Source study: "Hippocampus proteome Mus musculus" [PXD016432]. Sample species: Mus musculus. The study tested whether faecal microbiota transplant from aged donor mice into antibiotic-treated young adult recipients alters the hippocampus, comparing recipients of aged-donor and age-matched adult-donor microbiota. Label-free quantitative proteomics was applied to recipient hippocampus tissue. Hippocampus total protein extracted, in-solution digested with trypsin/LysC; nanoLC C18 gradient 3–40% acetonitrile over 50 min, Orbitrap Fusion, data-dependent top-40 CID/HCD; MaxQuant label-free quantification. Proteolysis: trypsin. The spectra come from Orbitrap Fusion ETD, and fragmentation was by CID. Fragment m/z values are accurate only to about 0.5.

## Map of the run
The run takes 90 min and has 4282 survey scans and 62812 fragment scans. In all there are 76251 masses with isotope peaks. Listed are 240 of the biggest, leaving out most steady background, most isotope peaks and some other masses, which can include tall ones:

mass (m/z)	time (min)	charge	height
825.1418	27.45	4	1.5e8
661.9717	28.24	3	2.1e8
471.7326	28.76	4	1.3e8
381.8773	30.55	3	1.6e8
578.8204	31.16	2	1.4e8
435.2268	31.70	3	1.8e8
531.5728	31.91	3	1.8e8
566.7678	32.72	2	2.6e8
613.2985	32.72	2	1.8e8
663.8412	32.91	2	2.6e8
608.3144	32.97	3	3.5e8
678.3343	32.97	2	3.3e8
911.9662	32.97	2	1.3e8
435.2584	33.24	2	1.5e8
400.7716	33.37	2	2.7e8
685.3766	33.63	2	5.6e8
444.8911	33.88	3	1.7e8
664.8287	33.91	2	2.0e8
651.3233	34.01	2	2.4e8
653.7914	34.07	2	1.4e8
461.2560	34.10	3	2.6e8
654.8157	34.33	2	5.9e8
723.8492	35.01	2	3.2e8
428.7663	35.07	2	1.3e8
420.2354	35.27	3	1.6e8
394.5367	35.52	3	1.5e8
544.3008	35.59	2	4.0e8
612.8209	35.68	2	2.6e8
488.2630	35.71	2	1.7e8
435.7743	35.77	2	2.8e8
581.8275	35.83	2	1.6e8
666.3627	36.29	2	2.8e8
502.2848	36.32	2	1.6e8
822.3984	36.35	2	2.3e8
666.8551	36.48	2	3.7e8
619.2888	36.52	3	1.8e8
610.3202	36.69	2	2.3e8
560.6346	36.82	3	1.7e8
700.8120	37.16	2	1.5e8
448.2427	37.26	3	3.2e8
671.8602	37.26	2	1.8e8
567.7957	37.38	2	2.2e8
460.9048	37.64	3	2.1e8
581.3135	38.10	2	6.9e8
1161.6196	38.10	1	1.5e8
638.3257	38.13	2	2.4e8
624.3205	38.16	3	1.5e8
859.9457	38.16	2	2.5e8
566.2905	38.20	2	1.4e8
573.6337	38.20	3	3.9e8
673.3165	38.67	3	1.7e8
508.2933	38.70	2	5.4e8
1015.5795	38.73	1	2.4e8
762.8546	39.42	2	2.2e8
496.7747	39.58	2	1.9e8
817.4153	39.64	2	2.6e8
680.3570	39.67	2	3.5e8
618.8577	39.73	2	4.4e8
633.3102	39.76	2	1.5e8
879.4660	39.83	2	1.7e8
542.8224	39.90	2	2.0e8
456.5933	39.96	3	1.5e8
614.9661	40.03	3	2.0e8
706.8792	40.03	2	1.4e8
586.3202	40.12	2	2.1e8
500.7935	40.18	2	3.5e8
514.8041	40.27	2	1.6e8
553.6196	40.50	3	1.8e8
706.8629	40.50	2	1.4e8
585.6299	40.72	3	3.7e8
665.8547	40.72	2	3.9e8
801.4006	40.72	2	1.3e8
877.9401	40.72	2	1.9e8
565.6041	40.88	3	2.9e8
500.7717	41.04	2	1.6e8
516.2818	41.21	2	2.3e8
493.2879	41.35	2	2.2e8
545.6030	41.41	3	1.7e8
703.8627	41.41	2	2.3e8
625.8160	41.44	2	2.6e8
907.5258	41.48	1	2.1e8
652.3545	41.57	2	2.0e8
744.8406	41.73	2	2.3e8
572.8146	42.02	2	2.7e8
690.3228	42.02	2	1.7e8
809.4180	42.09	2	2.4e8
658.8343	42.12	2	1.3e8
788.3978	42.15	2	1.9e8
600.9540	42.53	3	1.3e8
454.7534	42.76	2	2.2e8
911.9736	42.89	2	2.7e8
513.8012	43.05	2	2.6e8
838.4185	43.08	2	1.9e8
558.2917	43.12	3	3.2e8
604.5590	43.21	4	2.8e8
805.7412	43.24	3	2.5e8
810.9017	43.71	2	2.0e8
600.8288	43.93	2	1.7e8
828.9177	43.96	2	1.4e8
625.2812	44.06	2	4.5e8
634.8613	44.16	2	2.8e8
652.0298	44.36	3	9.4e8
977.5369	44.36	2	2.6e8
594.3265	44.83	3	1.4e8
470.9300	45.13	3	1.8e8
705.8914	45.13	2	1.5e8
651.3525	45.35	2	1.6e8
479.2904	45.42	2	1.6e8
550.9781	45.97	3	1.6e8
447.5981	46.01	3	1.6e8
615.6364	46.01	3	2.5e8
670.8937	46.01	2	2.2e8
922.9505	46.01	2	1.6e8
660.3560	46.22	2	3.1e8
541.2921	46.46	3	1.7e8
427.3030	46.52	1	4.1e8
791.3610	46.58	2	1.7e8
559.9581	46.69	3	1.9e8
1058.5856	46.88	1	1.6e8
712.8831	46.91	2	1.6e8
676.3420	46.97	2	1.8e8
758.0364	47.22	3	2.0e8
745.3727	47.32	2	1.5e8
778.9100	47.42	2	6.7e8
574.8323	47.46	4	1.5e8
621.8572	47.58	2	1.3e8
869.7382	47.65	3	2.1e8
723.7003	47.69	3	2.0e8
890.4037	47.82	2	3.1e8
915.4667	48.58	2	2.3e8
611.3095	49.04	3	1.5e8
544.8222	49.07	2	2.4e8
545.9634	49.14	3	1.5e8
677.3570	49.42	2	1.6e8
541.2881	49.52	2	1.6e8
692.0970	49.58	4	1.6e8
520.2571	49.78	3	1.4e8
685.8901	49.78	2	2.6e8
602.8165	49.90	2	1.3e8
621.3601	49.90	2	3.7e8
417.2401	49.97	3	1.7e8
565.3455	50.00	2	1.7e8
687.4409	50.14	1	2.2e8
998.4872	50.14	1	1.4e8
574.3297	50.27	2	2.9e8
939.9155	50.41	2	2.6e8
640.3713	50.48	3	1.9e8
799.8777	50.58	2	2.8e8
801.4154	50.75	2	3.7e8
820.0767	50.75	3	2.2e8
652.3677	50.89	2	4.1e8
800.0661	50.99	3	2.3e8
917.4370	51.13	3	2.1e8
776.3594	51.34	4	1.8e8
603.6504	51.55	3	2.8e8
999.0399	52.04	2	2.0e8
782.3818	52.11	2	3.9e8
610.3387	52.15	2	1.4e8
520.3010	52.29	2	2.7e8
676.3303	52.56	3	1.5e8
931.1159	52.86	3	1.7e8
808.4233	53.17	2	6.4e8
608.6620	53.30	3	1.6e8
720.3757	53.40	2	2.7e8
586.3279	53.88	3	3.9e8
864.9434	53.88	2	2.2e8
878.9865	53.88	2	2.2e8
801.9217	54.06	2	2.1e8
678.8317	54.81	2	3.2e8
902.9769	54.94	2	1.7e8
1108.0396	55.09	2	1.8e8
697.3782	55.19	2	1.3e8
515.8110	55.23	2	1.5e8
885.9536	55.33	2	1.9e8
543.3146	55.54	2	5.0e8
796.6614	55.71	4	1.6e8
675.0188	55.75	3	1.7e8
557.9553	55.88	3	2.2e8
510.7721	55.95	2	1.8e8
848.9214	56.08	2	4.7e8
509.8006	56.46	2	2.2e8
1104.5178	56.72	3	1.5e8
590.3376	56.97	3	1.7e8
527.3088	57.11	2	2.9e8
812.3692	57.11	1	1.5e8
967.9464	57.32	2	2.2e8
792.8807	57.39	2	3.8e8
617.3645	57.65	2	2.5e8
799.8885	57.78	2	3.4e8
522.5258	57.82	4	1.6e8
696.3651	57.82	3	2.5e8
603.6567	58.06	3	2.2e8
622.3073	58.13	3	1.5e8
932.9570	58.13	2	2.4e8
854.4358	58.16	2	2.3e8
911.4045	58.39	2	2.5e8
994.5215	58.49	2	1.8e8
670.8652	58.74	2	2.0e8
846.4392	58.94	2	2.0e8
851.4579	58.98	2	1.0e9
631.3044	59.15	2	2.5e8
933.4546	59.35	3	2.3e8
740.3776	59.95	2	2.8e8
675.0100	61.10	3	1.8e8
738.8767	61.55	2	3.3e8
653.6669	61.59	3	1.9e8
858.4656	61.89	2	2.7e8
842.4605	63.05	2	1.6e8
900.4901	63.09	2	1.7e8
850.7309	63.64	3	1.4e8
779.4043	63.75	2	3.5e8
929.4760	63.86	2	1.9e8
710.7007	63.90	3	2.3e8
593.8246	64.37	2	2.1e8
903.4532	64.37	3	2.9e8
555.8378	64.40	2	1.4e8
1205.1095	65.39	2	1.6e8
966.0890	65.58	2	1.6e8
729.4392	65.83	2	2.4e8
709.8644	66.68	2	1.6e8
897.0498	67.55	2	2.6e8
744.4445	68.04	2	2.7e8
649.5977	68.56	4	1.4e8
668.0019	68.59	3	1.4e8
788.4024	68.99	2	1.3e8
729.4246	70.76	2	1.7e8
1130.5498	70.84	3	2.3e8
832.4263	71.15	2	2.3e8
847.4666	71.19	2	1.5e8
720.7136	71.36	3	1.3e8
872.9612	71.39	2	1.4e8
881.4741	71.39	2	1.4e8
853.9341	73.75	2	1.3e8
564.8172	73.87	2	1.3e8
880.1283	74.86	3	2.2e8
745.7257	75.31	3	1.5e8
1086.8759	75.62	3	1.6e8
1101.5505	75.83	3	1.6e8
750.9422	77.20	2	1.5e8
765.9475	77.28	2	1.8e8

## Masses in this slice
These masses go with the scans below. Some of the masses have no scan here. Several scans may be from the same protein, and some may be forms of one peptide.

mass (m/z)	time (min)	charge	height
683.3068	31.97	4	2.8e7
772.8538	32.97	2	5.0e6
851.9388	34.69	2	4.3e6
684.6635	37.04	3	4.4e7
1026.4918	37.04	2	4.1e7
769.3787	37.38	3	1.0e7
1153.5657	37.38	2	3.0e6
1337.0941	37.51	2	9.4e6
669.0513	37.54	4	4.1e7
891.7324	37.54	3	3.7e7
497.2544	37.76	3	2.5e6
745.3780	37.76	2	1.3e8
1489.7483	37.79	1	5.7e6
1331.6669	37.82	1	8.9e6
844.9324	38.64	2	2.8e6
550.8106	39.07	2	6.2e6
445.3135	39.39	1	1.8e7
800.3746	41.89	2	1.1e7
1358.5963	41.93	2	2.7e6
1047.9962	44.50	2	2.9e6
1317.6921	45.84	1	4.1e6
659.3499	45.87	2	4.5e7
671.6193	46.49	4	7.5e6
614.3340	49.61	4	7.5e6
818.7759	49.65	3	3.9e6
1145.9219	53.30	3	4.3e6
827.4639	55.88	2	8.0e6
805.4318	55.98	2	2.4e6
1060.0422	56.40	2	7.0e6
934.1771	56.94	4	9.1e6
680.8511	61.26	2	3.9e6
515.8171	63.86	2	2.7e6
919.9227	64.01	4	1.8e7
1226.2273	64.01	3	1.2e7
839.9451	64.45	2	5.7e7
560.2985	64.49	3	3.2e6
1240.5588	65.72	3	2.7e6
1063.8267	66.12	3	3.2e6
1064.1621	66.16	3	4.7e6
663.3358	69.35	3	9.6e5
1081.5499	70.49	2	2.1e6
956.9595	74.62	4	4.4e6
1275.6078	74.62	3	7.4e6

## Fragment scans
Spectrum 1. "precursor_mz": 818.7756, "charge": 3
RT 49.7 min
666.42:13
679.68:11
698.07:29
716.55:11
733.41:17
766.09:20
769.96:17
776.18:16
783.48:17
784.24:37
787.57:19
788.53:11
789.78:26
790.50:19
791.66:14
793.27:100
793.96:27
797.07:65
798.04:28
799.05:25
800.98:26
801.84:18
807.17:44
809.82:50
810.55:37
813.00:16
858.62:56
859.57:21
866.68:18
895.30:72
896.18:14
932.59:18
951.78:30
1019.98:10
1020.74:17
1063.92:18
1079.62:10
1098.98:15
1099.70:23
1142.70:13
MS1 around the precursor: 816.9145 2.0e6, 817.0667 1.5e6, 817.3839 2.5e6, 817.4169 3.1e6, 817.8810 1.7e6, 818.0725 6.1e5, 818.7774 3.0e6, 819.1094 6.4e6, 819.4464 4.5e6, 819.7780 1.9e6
Proposed sequence: EQASHLGGAVFSGAGNIAAATGLVKK - 90%
Labelled peaks:
* 666.42 = b6+
* 679.68 = y15++
* 716.55 = y7+
* 733.41 = b16-H2O++ or y24+++
* 787.57 = y8+
* 788.53 = y8+ iso1
* 813.00 = prec-H2O+++
* 858.62 = y9+
* 859.57 = y9+ iso1
* 866.68 = y19++
* 895.30 = y20++
* 951.78 = y21++
* 1019.98 = y22++
* 1063.92 = y23++
* 1079.62 = b11-H2O+
* 1098.98 = y24++
* 1142.70 = y12+

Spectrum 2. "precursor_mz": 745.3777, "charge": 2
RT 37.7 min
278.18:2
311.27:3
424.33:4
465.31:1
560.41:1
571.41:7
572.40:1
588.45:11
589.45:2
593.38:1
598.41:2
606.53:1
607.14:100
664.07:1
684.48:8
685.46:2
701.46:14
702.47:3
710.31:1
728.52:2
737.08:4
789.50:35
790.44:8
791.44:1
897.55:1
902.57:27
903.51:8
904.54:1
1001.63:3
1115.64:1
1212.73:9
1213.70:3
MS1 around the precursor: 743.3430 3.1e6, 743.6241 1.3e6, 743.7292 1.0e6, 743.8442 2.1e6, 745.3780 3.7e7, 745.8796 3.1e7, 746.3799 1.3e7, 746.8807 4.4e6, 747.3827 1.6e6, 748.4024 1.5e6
Proposed sequence: YNPNVLPVQC(cam)TGK - 99%
Labelled peaks:
* 278.18 = b2+
* 465.31 = y4+
* 571.41 = b5-NH3+
* 572.40 = b5-NH3+ iso1
* 588.45 = b5+
* 589.45 = b5+ iso1
* 593.38 = y5+
* 607.14 = y11++
* 684.48 = b6-NH3+
* 685.46 = b6-NH3+ iso1
* 701.46 = b6+
* 702.47 = b6+ iso1
* 789.50 = y7+
* 790.44 = y7+ iso1
* 897.55 = b8+
* 902.57 = y8+
* 903.51 = y8+ iso1
* 1001.63 = y9+
* 1212.73 = y11+
* 1213.70 = y11+ iso1

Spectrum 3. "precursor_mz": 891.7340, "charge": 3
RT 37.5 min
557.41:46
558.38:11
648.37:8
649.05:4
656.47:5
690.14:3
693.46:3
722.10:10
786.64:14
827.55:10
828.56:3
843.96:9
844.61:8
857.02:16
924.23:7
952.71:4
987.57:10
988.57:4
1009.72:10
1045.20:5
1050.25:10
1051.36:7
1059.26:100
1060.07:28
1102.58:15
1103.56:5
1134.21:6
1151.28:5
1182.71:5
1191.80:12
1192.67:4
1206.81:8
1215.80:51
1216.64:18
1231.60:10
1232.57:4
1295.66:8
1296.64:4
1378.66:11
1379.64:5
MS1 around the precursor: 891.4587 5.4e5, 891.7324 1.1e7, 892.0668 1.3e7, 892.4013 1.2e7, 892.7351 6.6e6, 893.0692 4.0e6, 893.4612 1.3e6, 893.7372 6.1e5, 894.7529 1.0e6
Proposed sequence: YKDSAQKDDMIFEDC(cam)GNVPSEPK - 99%
Labelled peaks:
* 557.41 = y5+
* 558.38 = y5+ iso1
* 648.37 = b11++
* 656.47 = y6+
* 690.14 = y12++
* 693.46 = b6+
* 722.10 = b12++
* 786.64 = b13++
* 827.55 = y8+
* 828.56 = y8+ iso1
* 843.96 = b14++
* 924.23 = b15++
* 952.71 = b16++
* 987.57 = y9+
* 988.57 = y9+ iso1
* 1009.72 = b17++
* 1050.25 = b18-H2O++
* 1059.26 = b18++
* 1102.58 = y10+
* 1103.56 = y10+ iso1
* 1134.21 = y20++
* 1151.28 = b20++
* 1191.80 = y21++
* 1206.81 = b21-H2O++
* 1215.80 = b21++
* 1231.60 = y11+
* 1232.57 = y11+ iso1
* 1295.66 = b11+
* 1296.64 = b11+ iso1
* 1378.66 = y12+
* 1379.64 = y12+ iso1

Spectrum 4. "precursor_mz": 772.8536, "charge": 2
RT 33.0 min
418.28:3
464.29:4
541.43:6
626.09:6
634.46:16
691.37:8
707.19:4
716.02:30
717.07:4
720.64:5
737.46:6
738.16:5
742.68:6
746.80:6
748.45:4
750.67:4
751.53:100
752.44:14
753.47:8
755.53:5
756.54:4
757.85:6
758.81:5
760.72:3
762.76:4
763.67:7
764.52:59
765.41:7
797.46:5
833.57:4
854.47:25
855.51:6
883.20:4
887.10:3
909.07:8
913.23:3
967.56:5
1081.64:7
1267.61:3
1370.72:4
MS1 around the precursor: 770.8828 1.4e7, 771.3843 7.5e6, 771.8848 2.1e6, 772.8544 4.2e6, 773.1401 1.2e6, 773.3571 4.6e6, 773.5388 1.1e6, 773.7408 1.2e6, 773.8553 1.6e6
Proposed sequence: (carb)-AYGENIGYSEKDR - 85%
Labelled peaks:
* 418.28 = y3+
* 464.29 = b4+
* 541.43 = y9++
* 634.46 = y5+
* 691.37 = b6+
* 716.02 = y12++
* 748.45 = b7+
* 797.46 = y6+
* 854.47 = y7+
* 855.51 = y7+ iso1
* 967.56 = y8+
* 1081.64 = y9+
* 1267.61 = y11+
* 1370.72 = b12+

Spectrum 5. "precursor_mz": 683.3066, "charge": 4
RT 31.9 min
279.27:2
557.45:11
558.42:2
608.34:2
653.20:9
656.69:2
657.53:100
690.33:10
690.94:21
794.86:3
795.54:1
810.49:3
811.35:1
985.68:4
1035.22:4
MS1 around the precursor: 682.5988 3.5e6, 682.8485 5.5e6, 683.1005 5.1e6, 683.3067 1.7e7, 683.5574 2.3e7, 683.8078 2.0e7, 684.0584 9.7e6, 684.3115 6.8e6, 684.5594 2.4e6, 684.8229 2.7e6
Proposed sequence: (cam)-YKDSAQKDDMIFEDC(cam)GNVPSEPK - 25%; else YKDSAQKDDM(cam)IFEDC(cam)GNVPSEPK - 5%
The peaks do not settle the modification site.
Labelled peaks under the best match:
* 279.27 = y5++
* 557.45 = y5+
* 558.42 = y5+ iso1
* 794.86 = y21+++
* 810.49 = y8-NH3+
* 811.35 = y8-NH3+ iso1

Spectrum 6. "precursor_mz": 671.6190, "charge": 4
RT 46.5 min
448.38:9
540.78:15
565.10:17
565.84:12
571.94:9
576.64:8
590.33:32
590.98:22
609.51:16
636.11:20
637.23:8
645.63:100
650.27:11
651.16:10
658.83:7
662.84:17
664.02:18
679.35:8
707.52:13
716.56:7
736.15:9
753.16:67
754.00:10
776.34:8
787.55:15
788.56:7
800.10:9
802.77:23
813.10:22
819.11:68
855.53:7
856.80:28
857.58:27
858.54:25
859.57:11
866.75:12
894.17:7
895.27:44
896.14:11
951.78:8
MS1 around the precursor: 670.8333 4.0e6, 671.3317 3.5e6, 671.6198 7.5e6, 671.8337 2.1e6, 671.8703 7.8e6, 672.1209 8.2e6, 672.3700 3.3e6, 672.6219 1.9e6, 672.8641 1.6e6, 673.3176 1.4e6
Against scan 1, the neutral mass is about 229.14 Da heavier. Shared peaks include that scan's y7+, y8+, y15++, y19++, y20++ and y21++.
Proposed sequence: TKEQASHLGGAVFSGAGNIAAATGLVKK - 99%
Labelled peaks:
* 448.38 = b8++
* 540.78 = b11++
* 571.94 = y12++ or b18+++
* 590.33 = b12++
* 636.11 = y14++
* 645.63 = y6+
* 664.02 = b13++
* 679.35 = y15++
* 707.52 = b14++
* 716.56 = y7+
* 736.15 = b15++
* 753.16 = y16++
* 787.55 = y8+
* 788.56 = y8+ iso1
* 800.10 = b17++
* 802.77 = y17++
* 819.11 = y26+++
* 866.75 = y19++
* 895.27 = y20++
* 951.78 = y21++

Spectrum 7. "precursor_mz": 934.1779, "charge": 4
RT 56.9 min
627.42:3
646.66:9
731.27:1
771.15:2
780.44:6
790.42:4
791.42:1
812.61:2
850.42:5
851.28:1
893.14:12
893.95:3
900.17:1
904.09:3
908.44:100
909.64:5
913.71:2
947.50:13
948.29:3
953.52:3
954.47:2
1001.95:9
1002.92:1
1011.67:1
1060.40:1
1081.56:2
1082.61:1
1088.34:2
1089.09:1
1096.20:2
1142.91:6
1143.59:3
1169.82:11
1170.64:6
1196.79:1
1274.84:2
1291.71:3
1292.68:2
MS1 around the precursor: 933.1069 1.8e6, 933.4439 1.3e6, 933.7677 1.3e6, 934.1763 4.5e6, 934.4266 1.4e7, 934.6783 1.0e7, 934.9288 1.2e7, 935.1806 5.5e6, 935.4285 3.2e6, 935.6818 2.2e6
Proposed sequence: (cam)-DEDKDKVGNIEYFGMGGYYGFPLQYYPYYGK - 20%; else DEDKDKVGNIEYFGM(cam)GGYYGFPLQYYPYYGK - 10%
The peaks do not settle the modification site.
Labelled peaks under the best match:
* 627.42 = y5+
* 646.66 = y10++
* 790.42 = y6+
* 791.42 = y6+ iso1
* 953.52 = y7+
* 954.47 = y7+ iso1
* 1081.56 = y8+
* 1082.61 = y8+ iso1
* 1143.59 = a10+
* 1291.71 = y10+
* 1292.68 = y10+ iso1

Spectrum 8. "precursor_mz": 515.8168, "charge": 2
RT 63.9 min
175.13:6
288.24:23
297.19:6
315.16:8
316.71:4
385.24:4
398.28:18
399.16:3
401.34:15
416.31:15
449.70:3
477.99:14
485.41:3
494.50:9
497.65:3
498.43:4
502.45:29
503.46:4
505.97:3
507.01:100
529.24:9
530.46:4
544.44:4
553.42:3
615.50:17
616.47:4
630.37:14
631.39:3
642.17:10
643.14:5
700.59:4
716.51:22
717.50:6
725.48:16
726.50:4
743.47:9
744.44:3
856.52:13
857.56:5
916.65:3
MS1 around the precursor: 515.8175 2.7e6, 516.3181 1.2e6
Proposed sequence: (carb)-ASLTLTLLR - 90%
Labelled peaks:
* 175.13 = y1+
* 288.24 = y2+
* 297.19 = b3-H2O+
* 315.16 = b3+
* 398.28 = b4-H2O+
* 399.16 = b4-H2O+ iso1
* 401.34 = y3+
* 416.31 = b4+
* 485.41 = y4-NH3+
* 502.45 = y4+
* 503.46 = y4+ iso1
* 507.01 = prec-H2O++
* 529.24 = b5+
* 615.50 = y5+
* 616.47 = y5+ iso1
* 630.37 = b6+
* 631.39 = b6+ iso1
* 716.51 = y6+
* 717.50 = y6+ iso1
* 725.48 = b7-H2O+
* 726.50 = b7-H2O+ iso1
* 743.47 = b7+
* 744.44 = b7+ iso1
* 856.52 = b8+
* 857.56 = b8+ iso1
* 916.65 = y8+

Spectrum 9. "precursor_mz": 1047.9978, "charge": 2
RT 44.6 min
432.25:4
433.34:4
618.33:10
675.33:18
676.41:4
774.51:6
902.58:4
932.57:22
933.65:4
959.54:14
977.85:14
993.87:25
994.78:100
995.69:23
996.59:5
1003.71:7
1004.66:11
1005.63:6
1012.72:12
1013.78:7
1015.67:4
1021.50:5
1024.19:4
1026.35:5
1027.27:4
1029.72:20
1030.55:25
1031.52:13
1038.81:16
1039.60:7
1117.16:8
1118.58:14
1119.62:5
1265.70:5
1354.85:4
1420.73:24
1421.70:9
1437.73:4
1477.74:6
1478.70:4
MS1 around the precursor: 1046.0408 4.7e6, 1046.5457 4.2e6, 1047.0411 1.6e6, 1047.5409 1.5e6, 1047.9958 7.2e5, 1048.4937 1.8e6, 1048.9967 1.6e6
Proposed sequence: (carb)-QTTAAAAATFSEQVGGGSGGAGR - 35%
Labelled peaks:
* 618.33 = y8+
* 675.33 = y9+
* 676.41 = y9+ iso1
* 774.51 = y10+
* 902.58 = y11+
* 959.54 = b10-H2O+
* 1031.52 = y12+
* 1038.81 = prec-H2O++
* 1118.58 = y13+
* 1119.62 = y13+ iso1
* 1265.70 = y14+
* 1420.73 = b14+
* 1421.70 = b14+ iso1
* 1437.73 = y16+
* 1477.74 = b15+
* 1478.70 = b15+ iso1

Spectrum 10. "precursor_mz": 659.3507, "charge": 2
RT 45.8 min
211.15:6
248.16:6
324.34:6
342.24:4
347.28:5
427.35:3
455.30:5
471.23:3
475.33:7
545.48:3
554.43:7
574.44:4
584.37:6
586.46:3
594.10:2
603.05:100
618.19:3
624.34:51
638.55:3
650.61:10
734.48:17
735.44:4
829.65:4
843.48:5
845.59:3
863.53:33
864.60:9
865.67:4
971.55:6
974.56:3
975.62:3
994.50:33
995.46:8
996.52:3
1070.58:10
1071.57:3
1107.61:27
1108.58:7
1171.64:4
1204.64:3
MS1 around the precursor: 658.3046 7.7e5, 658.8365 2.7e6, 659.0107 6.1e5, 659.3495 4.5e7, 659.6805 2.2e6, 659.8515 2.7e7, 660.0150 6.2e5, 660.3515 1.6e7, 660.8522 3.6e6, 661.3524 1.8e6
Proposed sequence: LPLMEC(cam)VQVTK - 99%
Labelled peaks:
* 211.15 = b2+
* 248.16 = y2+
* 324.34 = b3+
* 347.28 = y3+
* 427.35 = a4+
* 455.30 = b4+
* 475.33 = y4+
* 554.43 = y9++
* 574.44 = y5+
* 584.37 = b5+
* 603.05 = y10++
* 650.61 = prec-H2O++
* 734.48 = y6+
* 735.44 = y6+ iso1
* 843.48 = b7+
* 845.59 = y7-H2O+
* 863.53 = y7+
* 864.60 = y7+ iso1
* 971.55 = b8+
* 994.50 = y8+
* 995.46 = y8+ iso1
* 1070.58 = b9+
* 1071.57 = b9+ iso1
* 1107.61 = y9+
* 1108.58 = y9+ iso1
* 1171.64 = b10+
* 1204.64 = y10+

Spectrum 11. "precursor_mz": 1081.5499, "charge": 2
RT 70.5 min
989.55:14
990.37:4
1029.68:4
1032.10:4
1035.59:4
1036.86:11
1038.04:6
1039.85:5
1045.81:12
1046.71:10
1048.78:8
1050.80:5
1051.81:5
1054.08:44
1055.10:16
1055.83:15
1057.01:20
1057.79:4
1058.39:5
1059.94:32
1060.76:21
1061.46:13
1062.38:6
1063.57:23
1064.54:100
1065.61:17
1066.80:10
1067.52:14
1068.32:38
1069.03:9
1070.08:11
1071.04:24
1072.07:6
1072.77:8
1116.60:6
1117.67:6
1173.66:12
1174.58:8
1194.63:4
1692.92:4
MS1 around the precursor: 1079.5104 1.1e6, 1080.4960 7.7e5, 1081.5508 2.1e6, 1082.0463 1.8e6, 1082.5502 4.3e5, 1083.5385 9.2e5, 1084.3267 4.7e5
Proposed sequence: (carb)-AIEIYEQVGANTMDNPLLK - 35%
Labelled peaks:
* 989.55 = b8+
* 990.37 = b8+ iso1
* 1029.68 = b9-NH3+
* 1072.77 = prec-H2O++
* 1116.60 = y10+
* 1173.66 = y11+
* 1174.58 = y11+ iso1

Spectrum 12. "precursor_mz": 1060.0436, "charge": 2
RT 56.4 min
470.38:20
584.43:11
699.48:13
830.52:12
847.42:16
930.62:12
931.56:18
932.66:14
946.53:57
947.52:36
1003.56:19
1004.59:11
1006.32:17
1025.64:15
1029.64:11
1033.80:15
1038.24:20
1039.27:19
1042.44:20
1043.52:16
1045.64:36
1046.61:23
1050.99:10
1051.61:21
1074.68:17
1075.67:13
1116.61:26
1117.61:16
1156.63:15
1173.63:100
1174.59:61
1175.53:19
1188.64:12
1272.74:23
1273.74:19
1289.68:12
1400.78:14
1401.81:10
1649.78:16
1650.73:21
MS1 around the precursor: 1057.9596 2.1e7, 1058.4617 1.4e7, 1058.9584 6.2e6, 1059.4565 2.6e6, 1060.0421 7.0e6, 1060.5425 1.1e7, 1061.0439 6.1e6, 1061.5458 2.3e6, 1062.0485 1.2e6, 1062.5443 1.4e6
Proposed sequence: AIEIYEQVGANTMDNPLLK - 99%
Labelled peaks:
* 470.38 = y4+
* 584.43 = y5+
* 699.48 = y6+
* 830.52 = y7+
* 847.42 = b7+
* 931.56 = y8+
* 946.53 = b8+
* 947.52 = b8+ iso1
* 1003.56 = b9+
* 1004.59 = b9+ iso1
* 1045.64 = y9+
* 1046.61 = y9+ iso1
* 1050.99 = prec-H2O++
* 1074.68 = b10+
* 1075.67 = b10+ iso1
* 1116.61 = y10+
* 1117.61 = y10+ iso1
* 1156.63 = y11-NH3+
* 1173.63 = y11+
* 1174.59 = y11+ iso1
* 1188.64 = b11+
* 1272.74 = y12+
* 1273.74 = y12+ iso1
* 1289.68 = b12+
* 1400.78 = y13+
* 1401.81 = y13+ iso1
* 1649.78 = b15+
* 1650.73 = b15+ iso1

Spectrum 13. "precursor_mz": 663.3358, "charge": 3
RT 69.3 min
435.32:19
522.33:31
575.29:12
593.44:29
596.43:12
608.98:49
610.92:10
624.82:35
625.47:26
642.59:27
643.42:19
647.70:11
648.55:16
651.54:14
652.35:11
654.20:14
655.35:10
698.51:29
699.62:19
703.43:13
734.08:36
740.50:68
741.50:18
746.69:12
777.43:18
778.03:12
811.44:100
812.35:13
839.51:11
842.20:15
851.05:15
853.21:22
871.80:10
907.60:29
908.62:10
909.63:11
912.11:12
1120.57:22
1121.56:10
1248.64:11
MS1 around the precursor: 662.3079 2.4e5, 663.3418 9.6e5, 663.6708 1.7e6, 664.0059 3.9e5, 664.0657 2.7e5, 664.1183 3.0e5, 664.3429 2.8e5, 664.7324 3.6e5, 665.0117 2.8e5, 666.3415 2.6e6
Proposed sequence: no peptide assigned

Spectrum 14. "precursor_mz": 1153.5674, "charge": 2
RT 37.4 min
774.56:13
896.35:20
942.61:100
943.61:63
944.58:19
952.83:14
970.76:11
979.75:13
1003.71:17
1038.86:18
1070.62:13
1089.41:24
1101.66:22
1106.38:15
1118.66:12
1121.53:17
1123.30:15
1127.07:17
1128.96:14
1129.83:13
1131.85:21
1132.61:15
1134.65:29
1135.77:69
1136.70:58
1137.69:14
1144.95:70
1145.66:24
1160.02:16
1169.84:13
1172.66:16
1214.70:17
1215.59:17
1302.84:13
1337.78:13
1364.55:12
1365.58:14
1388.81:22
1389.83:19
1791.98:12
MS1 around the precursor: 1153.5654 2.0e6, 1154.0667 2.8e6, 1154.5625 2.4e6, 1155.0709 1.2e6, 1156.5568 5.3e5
Proposed sequence: ETATLNC(cam)QSSGSKPAAQLTWR - 90%
Labelled peaks:
* 774.56 = y6+
* 942.61 = y8+
* 943.61 = y8+ iso1
* 952.83 = y17++
* 1038.86 = y19++
* 1070.62 = y9+
* 1089.41 = y20++
* 1121.53 = a11+
* 1144.95 = prec-H2O++
* 1214.70 = y11+
* 1215.59 = y11+ iso1
* 1364.55 = b13+
* 1388.81 = y13+
* 1389.83 = y13+ iso1

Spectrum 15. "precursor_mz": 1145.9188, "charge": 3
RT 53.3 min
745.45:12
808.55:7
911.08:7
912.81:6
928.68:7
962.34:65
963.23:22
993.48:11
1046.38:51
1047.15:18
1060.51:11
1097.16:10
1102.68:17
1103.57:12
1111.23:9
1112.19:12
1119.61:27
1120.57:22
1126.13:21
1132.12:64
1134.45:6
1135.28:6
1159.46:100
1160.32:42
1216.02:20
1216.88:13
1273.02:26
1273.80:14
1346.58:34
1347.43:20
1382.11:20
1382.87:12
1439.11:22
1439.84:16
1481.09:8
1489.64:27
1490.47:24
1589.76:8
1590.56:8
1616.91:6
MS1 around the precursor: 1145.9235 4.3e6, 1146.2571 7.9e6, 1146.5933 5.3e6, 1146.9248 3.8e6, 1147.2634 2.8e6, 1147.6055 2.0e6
Proposed sequence: (carb)-SQSLTNAFNLPEPAPPRPSLSQDEVKAETIR - 30%
Labelled peaks:
* 745.45 = b7+
* 928.68 = y8-NH3+
* 962.34 = y17++
* 993.48 = y27+++
* 1046.38 = y19++
* 1060.51 = y9+
* 1102.68 = b10-NH3+ or y30+++
* 1119.61 = b10+
* 1120.57 = b10+ iso1
* 1159.46 = y21++
* 1216.02 = y22++
* 1273.02 = y23++
* 1346.58 = y24++
* 1382.11 = y25++
* 1439.11 = y26++
* 1489.64 = y27++
* 1589.76 = y29++

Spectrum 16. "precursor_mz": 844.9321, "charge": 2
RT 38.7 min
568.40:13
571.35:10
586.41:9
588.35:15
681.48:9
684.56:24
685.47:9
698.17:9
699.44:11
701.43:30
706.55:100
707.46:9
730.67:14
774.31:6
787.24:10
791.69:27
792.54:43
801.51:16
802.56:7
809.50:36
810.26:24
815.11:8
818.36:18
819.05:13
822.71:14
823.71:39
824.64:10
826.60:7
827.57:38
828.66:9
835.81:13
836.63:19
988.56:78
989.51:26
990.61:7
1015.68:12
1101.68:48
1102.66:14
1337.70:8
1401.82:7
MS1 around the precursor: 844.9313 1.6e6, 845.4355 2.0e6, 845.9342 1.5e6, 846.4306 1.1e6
Proposed sequence: YNPNVLPVQC(cam)TGK(carb)R - 35%
Labelled peaks:
* 571.35 = b5-NH3+
* 588.35 = b5+
* 701.43 = b6+
* 706.55 = y12++
* 774.31 = y6-H2O+
* 792.54 = y6+
* 835.81 = prec-H2O++
* 988.56 = y8+
* 989.51 = y8+ iso1
* 1101.68 = y9+
* 1102.66 = y9+ iso1

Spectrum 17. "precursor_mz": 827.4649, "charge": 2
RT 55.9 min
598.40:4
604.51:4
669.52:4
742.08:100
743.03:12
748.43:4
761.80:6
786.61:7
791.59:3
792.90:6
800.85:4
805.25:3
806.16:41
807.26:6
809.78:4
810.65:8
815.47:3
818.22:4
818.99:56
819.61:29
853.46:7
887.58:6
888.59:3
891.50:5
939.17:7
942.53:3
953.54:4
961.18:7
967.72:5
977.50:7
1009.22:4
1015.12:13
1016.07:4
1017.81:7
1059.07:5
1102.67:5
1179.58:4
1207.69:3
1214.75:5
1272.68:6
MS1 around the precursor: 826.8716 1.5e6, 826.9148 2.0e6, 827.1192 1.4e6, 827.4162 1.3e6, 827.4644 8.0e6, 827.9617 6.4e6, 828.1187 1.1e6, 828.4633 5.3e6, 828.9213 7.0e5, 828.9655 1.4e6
Proposed sequence: (carb)-KPIGLC(cam)C(cam)IAPVLAAK - 20%; else TLEFLPRPRPSANR - 15%
Different peptides fit this precursor.
Labelled peaks under the best match:
* 598.40 = y6+
* 669.52 = y7+
* 742.08 = y14++
* 942.53 = y9+
* 1102.67 = y10+
* 1272.68 = y12+

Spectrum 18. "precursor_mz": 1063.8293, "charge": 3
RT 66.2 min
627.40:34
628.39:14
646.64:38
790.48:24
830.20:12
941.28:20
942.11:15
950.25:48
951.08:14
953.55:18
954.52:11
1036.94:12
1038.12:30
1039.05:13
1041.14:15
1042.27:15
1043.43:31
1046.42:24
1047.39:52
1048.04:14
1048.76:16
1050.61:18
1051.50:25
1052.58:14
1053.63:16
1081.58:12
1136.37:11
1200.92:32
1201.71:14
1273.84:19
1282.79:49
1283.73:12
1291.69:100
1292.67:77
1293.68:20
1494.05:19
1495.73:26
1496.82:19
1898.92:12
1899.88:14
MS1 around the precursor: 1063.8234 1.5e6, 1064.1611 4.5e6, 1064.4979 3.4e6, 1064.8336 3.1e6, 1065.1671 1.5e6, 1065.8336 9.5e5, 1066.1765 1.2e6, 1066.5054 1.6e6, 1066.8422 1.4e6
Proposed sequence: DKVGNIEYFGMGGYYGFPLQYYPYYGK - 90%
Labelled peaks:
* 627.40 = y5+ or b6+
* 646.64 = y10++
* 790.48 = y6+
* 830.20 = y13++
* 950.25 = b17++
* 953.55 = y7+
* 954.52 = y7+ iso1
* 1081.58 = y8+
* 1136.37 = y19++
* 1200.92 = b21++
* 1291.69 = y10+
* 1292.67 = y10+ iso1
* 1494.05 = b25++
* 1495.73 = y12+
* 1496.82 = y12+ iso1
* 1898.92 = b17+
* 1899.88 = b17+ iso1

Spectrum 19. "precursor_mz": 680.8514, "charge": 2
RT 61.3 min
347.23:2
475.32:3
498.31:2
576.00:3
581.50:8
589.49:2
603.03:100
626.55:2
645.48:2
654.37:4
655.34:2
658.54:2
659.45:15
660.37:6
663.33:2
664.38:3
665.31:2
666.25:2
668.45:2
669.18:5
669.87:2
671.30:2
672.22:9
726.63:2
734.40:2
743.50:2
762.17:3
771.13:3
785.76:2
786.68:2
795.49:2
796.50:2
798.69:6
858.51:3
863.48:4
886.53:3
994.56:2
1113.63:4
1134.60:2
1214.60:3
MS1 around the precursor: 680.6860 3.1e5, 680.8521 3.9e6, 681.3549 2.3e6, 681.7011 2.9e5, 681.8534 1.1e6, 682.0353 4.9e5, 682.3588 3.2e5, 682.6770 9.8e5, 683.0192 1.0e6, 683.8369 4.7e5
Against scan 10, this peptide measures about 43.00 Da heavier. Shared peaks include scan 10's y3+, y4+, y7+, y8+ and y10++. Shifted by that mass: that scan's b4+ to 498.31, b7+ to 886.53, b9+ to 1113.63, b10+ to 1214.60.
Proposed sequence: (carb)-LPLMEC(cam)VQVTK - 90%
Labelled peaks:
* 347.23 = y3+
* 475.32 = y4+
* 498.31 = b4+
* 603.03 = y10++
* 672.22 = prec-H2O++
* 858.51 = a7+
* 863.48 = y7+
* 886.53 = b7+
* 994.56 = y8+
* 1113.63 = b9+
* 1214.60 = b10+

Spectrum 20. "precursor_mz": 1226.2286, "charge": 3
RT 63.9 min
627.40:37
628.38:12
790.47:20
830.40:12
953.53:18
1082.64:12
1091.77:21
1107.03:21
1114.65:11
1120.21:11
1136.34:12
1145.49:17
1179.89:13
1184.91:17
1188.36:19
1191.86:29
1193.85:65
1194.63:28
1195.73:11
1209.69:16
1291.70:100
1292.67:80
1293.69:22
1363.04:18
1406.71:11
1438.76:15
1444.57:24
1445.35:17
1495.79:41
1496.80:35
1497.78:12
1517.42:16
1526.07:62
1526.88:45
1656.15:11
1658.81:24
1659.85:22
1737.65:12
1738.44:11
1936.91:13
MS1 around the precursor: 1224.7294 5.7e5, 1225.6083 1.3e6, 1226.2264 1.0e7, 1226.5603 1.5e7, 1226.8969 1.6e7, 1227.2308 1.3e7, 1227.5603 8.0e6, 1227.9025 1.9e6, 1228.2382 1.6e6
Against scan 18, this peptide measures about 487.20 Da heavier. Shared peaks include scan 18's y6+, y7+, y10+, y12+ and y19++. Moved by the same mass, divided by the ion's charge: scan 18's b17++ to 1193.85 (b21++ here), b21++ to 1444.57 (b25++ here), b25++ to 1737.65 (b29++ here).
Proposed sequence: DEDKDKVGNIEYFGMGGYYGFPLQYYPYYGK - 90%
Labelled peaks:
* 627.40 = y5+
* 628.38 = y5+ iso1
* 790.47 = y6+
* 830.40 = b7+
* 953.53 = y7+
* 1082.64 = b19-H2O++
* 1091.77 = b19++
* 1114.65 = b10+
* 1120.21 = b20++
* 1136.34 = y19++
* 1193.85 = b21++
* 1194.63 = y9+
* 1195.73 = y9+ iso1
* 1291.70 = y10+
* 1292.67 = y10+ iso1
* 1363.04 = b24++
* 1406.71 = b12+
* 1438.76 = y11+
* 1444.57 = b25++
* 1495.79 = y12+
* 1496.80 = y12+ iso1
* 1526.07 = b26++
* 1656.15 = b28++
* 1658.81 = y13+
* 1659.85 = y13+ iso1
* 1737.65 = b29++

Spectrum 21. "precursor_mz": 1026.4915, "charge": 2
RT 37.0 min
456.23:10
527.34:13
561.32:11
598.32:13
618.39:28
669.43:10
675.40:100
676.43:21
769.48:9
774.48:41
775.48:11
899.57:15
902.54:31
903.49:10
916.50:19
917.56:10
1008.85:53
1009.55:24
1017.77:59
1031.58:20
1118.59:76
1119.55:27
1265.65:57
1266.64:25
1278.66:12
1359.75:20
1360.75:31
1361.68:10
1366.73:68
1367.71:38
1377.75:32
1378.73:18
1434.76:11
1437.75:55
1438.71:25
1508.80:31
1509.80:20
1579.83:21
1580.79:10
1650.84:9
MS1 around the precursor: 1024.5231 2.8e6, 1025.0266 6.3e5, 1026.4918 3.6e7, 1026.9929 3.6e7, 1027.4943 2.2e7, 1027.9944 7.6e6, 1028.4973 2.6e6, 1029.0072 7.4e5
Proposed sequence: QTTAAAAATFSEQVGGGSGGAGR - 99%
Labelled peaks:
* 456.23 = b5-NH3+
* 527.34 = b6-NH3+
* 561.32 = y7+
* 598.32 = b7-NH3+
* 618.39 = y8+
* 669.43 = b8-NH3+
* 675.40 = y9+
* 676.43 = y9+ iso1
* 769.48 = b9-H2O+
* 774.48 = y10+
* 775.48 = y10+ iso1
* 902.54 = y11+
* 903.49 = y11+ iso1
* 916.50 = b10-H2O+
* 1017.77 = prec-H2O++
* 1031.58 = y12+
* 1118.59 = y13+
* 1119.55 = y13+ iso1
* 1265.65 = y14+
* 1266.64 = y14+ iso1
* 1278.66 = b13+
* 1359.75 = b14-H2O+
* 1360.75 = b14-NH3+
* 1361.68 = b14-NH3+ iso1
* 1366.73 = y15+
* 1367.71 = y15+ iso1
* 1377.75 = b14+
* 1378.73 = b14+ iso1
* 1434.76 = b15+
* 1437.75 = y16+
* 1438.71 = y16+ iso1
* 1508.80 = y17+
* 1509.80 = y17+ iso1
* 1579.83 = y18+
* 1580.79 = y18+ iso1
* 1650.84 = y19+

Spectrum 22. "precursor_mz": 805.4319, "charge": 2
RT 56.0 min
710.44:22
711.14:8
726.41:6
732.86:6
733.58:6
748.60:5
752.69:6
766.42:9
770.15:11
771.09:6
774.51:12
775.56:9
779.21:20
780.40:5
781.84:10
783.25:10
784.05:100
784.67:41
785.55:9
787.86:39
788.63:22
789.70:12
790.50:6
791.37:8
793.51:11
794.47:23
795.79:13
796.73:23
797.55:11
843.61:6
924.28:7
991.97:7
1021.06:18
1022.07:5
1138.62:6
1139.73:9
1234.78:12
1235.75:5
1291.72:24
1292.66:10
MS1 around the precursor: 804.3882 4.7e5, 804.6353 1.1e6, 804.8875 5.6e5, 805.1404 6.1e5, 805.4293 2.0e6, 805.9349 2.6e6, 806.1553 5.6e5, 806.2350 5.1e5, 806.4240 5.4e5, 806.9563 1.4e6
Proposed sequence: (carb)-FKGPFTDVVTTNLK - 40%
Labelled peaks:
* 710.44 = y13++
* 774.51 = y7+
* 796.73 = prec-H2O++
* 1234.78 = y11+
* 1235.75 = y11+ iso1
* 1291.72 = y12+
* 1292.66 = y12+ iso1

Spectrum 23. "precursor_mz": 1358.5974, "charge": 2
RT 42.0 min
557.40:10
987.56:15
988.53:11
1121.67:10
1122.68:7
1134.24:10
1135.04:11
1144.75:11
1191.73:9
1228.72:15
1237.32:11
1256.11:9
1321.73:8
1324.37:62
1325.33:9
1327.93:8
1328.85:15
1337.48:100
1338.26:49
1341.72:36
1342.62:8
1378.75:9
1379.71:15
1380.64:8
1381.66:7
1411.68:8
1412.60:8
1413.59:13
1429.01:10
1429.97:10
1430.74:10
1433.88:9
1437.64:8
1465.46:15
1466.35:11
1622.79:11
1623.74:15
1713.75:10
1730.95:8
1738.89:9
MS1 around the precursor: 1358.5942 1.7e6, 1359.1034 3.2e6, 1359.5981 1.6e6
Proposed sequence: (carb)-YKDSAQKDDMIFEDC(cam)GNVPSEPK - 35%
Labelled peaks:
* 557.40 = y5+
* 987.56 = y9+
* 988.53 = y9+ iso1
* 1134.24 = y20++
* 1191.73 = y21++
* 1237.32 = b21++
* 1321.73 = b11-NH3+
* 1378.75 = y12+
* 1622.79 = y14+

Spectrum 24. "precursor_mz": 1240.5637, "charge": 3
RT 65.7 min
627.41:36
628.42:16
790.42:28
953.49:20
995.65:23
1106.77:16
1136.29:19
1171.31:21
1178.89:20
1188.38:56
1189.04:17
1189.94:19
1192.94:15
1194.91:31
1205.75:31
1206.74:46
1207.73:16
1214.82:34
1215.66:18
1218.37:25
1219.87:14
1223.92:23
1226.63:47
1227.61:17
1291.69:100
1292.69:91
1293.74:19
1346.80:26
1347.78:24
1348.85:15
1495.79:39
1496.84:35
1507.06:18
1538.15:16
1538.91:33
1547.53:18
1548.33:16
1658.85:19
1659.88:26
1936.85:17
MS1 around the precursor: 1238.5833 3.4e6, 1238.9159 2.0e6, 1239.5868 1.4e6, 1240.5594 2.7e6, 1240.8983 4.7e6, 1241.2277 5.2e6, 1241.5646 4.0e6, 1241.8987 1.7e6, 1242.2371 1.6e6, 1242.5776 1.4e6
Proposed sequence: no peptide assigned

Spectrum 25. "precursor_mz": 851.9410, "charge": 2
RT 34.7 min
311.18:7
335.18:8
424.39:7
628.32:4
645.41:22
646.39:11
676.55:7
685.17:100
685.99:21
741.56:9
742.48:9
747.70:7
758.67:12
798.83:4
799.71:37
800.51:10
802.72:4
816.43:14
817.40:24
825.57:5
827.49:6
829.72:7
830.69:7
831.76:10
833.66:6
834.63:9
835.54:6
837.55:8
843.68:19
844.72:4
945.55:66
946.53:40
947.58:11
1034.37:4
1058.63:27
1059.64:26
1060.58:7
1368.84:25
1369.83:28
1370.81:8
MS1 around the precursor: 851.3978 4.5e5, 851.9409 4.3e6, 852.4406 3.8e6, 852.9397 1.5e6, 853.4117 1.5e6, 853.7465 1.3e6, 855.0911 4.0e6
Proposed sequence: (cam)-YNPNVLPVQC(cam)TGKR - 35%
Labelled peaks:
* 335.18 = b2+
* 628.32 = b5-NH3+
* 645.41 = b5+
* 646.39 = b5+ iso1
* 685.17 = y12++
* 741.56 = b6-NH3+
* 827.49 = a7+
* 837.55 = b7-H2O+
* 945.55 = y8+
* 946.53 = y8+ iso1
* 1058.63 = y9+
* 1368.84 = y12+

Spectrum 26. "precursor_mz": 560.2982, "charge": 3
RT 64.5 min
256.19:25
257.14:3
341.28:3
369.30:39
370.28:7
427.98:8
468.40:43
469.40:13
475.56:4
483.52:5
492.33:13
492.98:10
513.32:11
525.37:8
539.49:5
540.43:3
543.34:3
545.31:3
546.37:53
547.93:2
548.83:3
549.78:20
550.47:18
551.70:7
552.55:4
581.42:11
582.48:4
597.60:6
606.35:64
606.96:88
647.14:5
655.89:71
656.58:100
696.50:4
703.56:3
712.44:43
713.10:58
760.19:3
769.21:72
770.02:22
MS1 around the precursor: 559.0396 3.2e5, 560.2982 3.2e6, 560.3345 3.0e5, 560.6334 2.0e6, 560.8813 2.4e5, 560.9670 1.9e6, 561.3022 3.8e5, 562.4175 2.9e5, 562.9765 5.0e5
Proposed sequence: (carb)-VLLVIDEPHTDWAK - 85%
Labelled peaks:
* 256.19 = b2+
* 341.28 = a3+
* 369.30 = b3+
* 370.28 = b3+ iso1
* 427.98 = y7++
* 468.40 = b4+
* 469.40 = b4+ iso1
* 492.33 = y8++
* 513.32 = y13+++
* 549.78 = y9++
* 581.42 = b5+
* 582.48 = b5+ iso1
* 606.35 = y10++
* 655.89 = y11++
* 696.50 = b6+
* 712.44 = y12++
* 769.21 = y13++

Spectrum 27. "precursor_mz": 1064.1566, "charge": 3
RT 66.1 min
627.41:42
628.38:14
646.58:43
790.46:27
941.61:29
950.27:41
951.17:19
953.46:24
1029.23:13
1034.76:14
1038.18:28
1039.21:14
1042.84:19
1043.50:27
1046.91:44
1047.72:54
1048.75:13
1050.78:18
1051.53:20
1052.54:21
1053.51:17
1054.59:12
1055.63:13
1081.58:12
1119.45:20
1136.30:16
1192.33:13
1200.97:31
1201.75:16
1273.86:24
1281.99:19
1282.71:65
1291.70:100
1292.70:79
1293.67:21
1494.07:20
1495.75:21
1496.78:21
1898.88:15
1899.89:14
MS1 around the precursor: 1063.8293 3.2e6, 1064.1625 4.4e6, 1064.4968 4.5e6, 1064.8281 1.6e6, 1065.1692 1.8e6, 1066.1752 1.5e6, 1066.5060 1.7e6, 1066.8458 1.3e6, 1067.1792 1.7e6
Against scan 18, this peptide measures about 0.98 Da heavier. Recurring here: scan 18's b25++, y6+, y7+, y8+, y10+, y10++, y12+ and y19++.
Proposed sequence: DKVGN(deam)IEYFGMGGYYGFPLQYYPYYGK - 85%
Labelled peaks:
* 627.41 = y5+
* 646.58 = y10++
* 790.46 = y6+
* 941.61 = b17-H2O++
* 950.27 = b17++
* 953.46 = y7+
* 1055.63 = b19++
* 1081.58 = y8+
* 1119.45 = b20++
* 1136.30 = y19++
* 1192.33 = b21-H2O++
* 1200.97 = b21++
* 1273.86 = b22-H2O++ or y21-NH3++
* 1281.99 = y21++
* 1291.70 = y10+
* 1292.70 = y10+ iso1
* 1494.07 = b25++
* 1495.75 = y12+
* 1496.78 = y12+ iso1

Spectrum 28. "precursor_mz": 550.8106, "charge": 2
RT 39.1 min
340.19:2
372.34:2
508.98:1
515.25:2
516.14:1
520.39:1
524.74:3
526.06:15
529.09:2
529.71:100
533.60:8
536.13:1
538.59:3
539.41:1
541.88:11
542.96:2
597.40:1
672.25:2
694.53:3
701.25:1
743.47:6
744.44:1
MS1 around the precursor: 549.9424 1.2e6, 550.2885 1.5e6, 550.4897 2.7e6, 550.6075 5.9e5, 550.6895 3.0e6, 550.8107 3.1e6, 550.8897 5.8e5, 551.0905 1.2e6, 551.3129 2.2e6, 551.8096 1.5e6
Proposed sequence: unidentified

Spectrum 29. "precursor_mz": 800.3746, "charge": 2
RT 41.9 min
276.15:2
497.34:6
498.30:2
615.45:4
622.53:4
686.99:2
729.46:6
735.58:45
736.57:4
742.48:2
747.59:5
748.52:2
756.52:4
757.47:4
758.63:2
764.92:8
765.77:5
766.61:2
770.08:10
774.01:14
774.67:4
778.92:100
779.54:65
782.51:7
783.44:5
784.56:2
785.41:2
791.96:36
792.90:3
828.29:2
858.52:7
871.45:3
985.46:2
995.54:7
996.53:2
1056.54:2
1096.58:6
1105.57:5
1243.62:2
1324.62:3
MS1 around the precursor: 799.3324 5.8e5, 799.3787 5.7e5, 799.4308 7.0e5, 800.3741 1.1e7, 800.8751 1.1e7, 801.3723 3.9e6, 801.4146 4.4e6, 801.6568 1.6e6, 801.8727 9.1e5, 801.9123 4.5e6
Proposed sequence: (carb)-SPEFTHENPLETR - 85%
Labelled peaks:
* 276.15 = y2+
* 615.45 = y5+
* 622.53 = y10++
* 686.99 = y11++
* 729.46 = y6+
* 735.58 = y12++
* 742.48 = b6+
* 858.52 = y7+
* 871.45 = b7+
* 985.46 = b8+
* 995.54 = y8+
* 996.53 = y8+ iso1
* 1096.58 = y9+
* 1324.62 = b11+

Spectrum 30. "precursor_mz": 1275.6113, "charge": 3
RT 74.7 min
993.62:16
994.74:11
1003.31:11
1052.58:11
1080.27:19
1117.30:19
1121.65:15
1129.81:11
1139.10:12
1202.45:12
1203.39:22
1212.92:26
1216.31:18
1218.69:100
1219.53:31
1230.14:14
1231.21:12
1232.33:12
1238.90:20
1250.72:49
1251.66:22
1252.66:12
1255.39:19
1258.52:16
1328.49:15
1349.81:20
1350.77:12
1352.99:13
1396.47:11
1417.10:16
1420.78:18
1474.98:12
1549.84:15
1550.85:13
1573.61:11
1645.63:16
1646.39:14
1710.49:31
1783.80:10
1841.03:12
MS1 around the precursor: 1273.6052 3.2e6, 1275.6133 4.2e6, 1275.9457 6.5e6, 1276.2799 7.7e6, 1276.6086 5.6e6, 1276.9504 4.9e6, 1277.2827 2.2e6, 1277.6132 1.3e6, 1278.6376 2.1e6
Proposed sequence: ATPPQIVNGNHYC(cam)GDYELFVEAVEQDTLQEFLK - 90%
Labelled peaks:
* 993.62 = y8+
* 994.74 = y8+ iso1
* 1080.27 = b19-H2O++
* 1121.65 = y9+
* 1129.81 = b20-H2O++ or b11+
* 1203.39 = b21++
* 1218.69 = y31+++
* 1238.90 = b22++
* 1250.72 = y10+
* 1251.66 = y10+ iso1
* 1349.81 = y11+
* 1350.77 = y11+ iso1
* 1352.99 = b24++
* 1417.10 = y23++ or b25++
* 1420.78 = y12+
* 1549.84 = y13+
* 1550.85 = y13+ iso1
* 1645.63 = b29++

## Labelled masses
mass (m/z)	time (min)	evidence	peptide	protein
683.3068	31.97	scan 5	(cam)-YKDSAQKDDMIFEDC(cam)GNVPSEPK (only a guess)	Atp1b1, if the peptide is right
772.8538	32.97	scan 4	(carb)-AYGENIGYSEKDR	Atp1b1
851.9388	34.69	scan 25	(cam)-YNPNVLPVQC(cam)TGKR (only a guess)	Atp1b1, if the peptide is right
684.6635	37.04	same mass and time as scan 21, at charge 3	QTTAAAAATFSEQVGGGSGGAGR	Syn1
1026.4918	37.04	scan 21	QTTAAAAATFSEQVGGGSGGAGR	Syn1
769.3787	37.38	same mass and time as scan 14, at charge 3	ETATLNC(cam)QSSGSKPAAQLTWR	Cadm3
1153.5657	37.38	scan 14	ETATLNC(cam)QSSGSKPAAQLTWR	Cadm3
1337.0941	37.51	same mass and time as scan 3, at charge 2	YKDSAQKDDMIFEDC(cam)GNVPSEPK	Atp1b1
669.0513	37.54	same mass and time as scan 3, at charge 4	YKDSAQKDDMIFEDC(cam)GNVPSEPK	Atp1b1
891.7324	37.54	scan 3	YKDSAQKDDMIFEDC(cam)GNVPSEPK	Atp1b1
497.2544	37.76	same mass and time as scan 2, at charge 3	YNPNVLPVQC(cam)TGK	Atp1b1
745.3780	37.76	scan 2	YNPNVLPVQC(cam)TGK	Atp1b1
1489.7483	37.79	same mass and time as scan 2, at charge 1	YNPNVLPVQC(cam)TGK	Atp1b1
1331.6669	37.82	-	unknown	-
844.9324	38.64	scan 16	YNPNVLPVQC(cam)TGK(carb)R (only a guess)	Atp1b1, if the peptide is right
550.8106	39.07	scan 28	unknown	-
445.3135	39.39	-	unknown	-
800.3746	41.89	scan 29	(carb)-SPEFTHENPLETR	Atp1a2
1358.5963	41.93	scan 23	(carb)-YKDSAQKDDMIFEDC(cam)GNVPSEPK (only a guess)	Atp1b1, if the peptide is right
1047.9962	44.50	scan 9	(carb)-QTTAAAAATFSEQVGGGSGGAGR (only a guess)	Syn1, if the peptide is right
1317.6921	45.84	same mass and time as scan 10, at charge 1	LPLMEC(cam)VQVTK	Pfkm (or a close relative)
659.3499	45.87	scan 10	LPLMEC(cam)VQVTK	Pfkm (or a close relative)
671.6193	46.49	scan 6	TKEQASHLGGAVFSGAGNIAAATGLVKK	Sncb
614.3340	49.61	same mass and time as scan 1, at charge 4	EQASHLGGAVFSGAGNIAAATGLVKK	Sncb
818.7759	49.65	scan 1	EQASHLGGAVFSGAGNIAAATGLVKK	Sncb
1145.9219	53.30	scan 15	(carb)-SQSLTNAFNLPEPAPPRPSLSQDEVKAETIR (only a guess)	Syn1, if the peptide is right
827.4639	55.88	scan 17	(carb)-KPIGLC(cam)C(cam)IAPVLAAK (only a guess)	Gatd3, if the peptide is right
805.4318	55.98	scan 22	(carb)-FKGPFTDVVTTNLK (only a guess)	Vapa, if the peptide is right
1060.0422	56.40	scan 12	AIEIYEQVGANTMDNPLLK	Napb
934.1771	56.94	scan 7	(cam)-DEDKDKVGNIEYFGMGGYYGFPLQYYPYYGK (only a guess)	Atp1b1, if the peptide is right
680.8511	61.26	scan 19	(carb)-LPLMEC(cam)VQVTK	Pfkm (or a close relative)
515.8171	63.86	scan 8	(carb)-ASLTLTLLR	Icam5
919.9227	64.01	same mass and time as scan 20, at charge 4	DEDKDKVGNIEYFGMGGYYGFPLQYYPYYGK	Atp1b1
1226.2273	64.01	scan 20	DEDKDKVGNIEYFGMGGYYGFPLQYYPYYGK	Atp1b1
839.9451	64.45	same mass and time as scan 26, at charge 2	(carb)-VLLVIDEPHTDWAK	Syn1
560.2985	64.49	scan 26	(carb)-VLLVIDEPHTDWAK	Syn1
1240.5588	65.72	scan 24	unknown	-
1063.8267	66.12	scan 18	DKVGNIEYFGMGGYYGFPLQYYPYYGK	Atp1b1
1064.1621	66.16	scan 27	DKVGN(deam)IEYFGMGGYYGFPLQYYPYYGK	Atp1b1
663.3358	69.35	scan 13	unknown	-
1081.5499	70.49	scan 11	(carb)-AIEIYEQVGANTMDNPLLK (only a guess)	Napb, if the peptide is right
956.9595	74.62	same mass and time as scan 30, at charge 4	ATPPQIVNGNHYC(cam)GDYELFVEAVEQDTLQEFLK	Sh3bgrl3
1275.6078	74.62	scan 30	ATPPQIVNGNHYC(cam)GDYELFVEAVEQDTLQEFLK	Sh3bgrl3

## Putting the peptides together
- Scans 1 and 6: 2 peptides of Beta-synuclein (Sncb, Q91ZZ3). These scans cover residues 58-85 of its 133 residues.
- Scans 2, 3, 4, 18, 20 and 27: 5 peptides of Sodium/potassium-transporting ATPase subunit beta-1 (Atp1b1, P14094). These scans cover residues 112-134, 205-217, 219-249 and 279-291 of its 304 residues. Scans 5, 7, 16, 23 and 25 may belong here too.
- Scans 21 and 26: 2 peptides of Synapsin-1 (Syn1, O88935). These scans cover residues 86-108 and 115-128 of its 706 residues. Scans 9 and 15 may belong here too.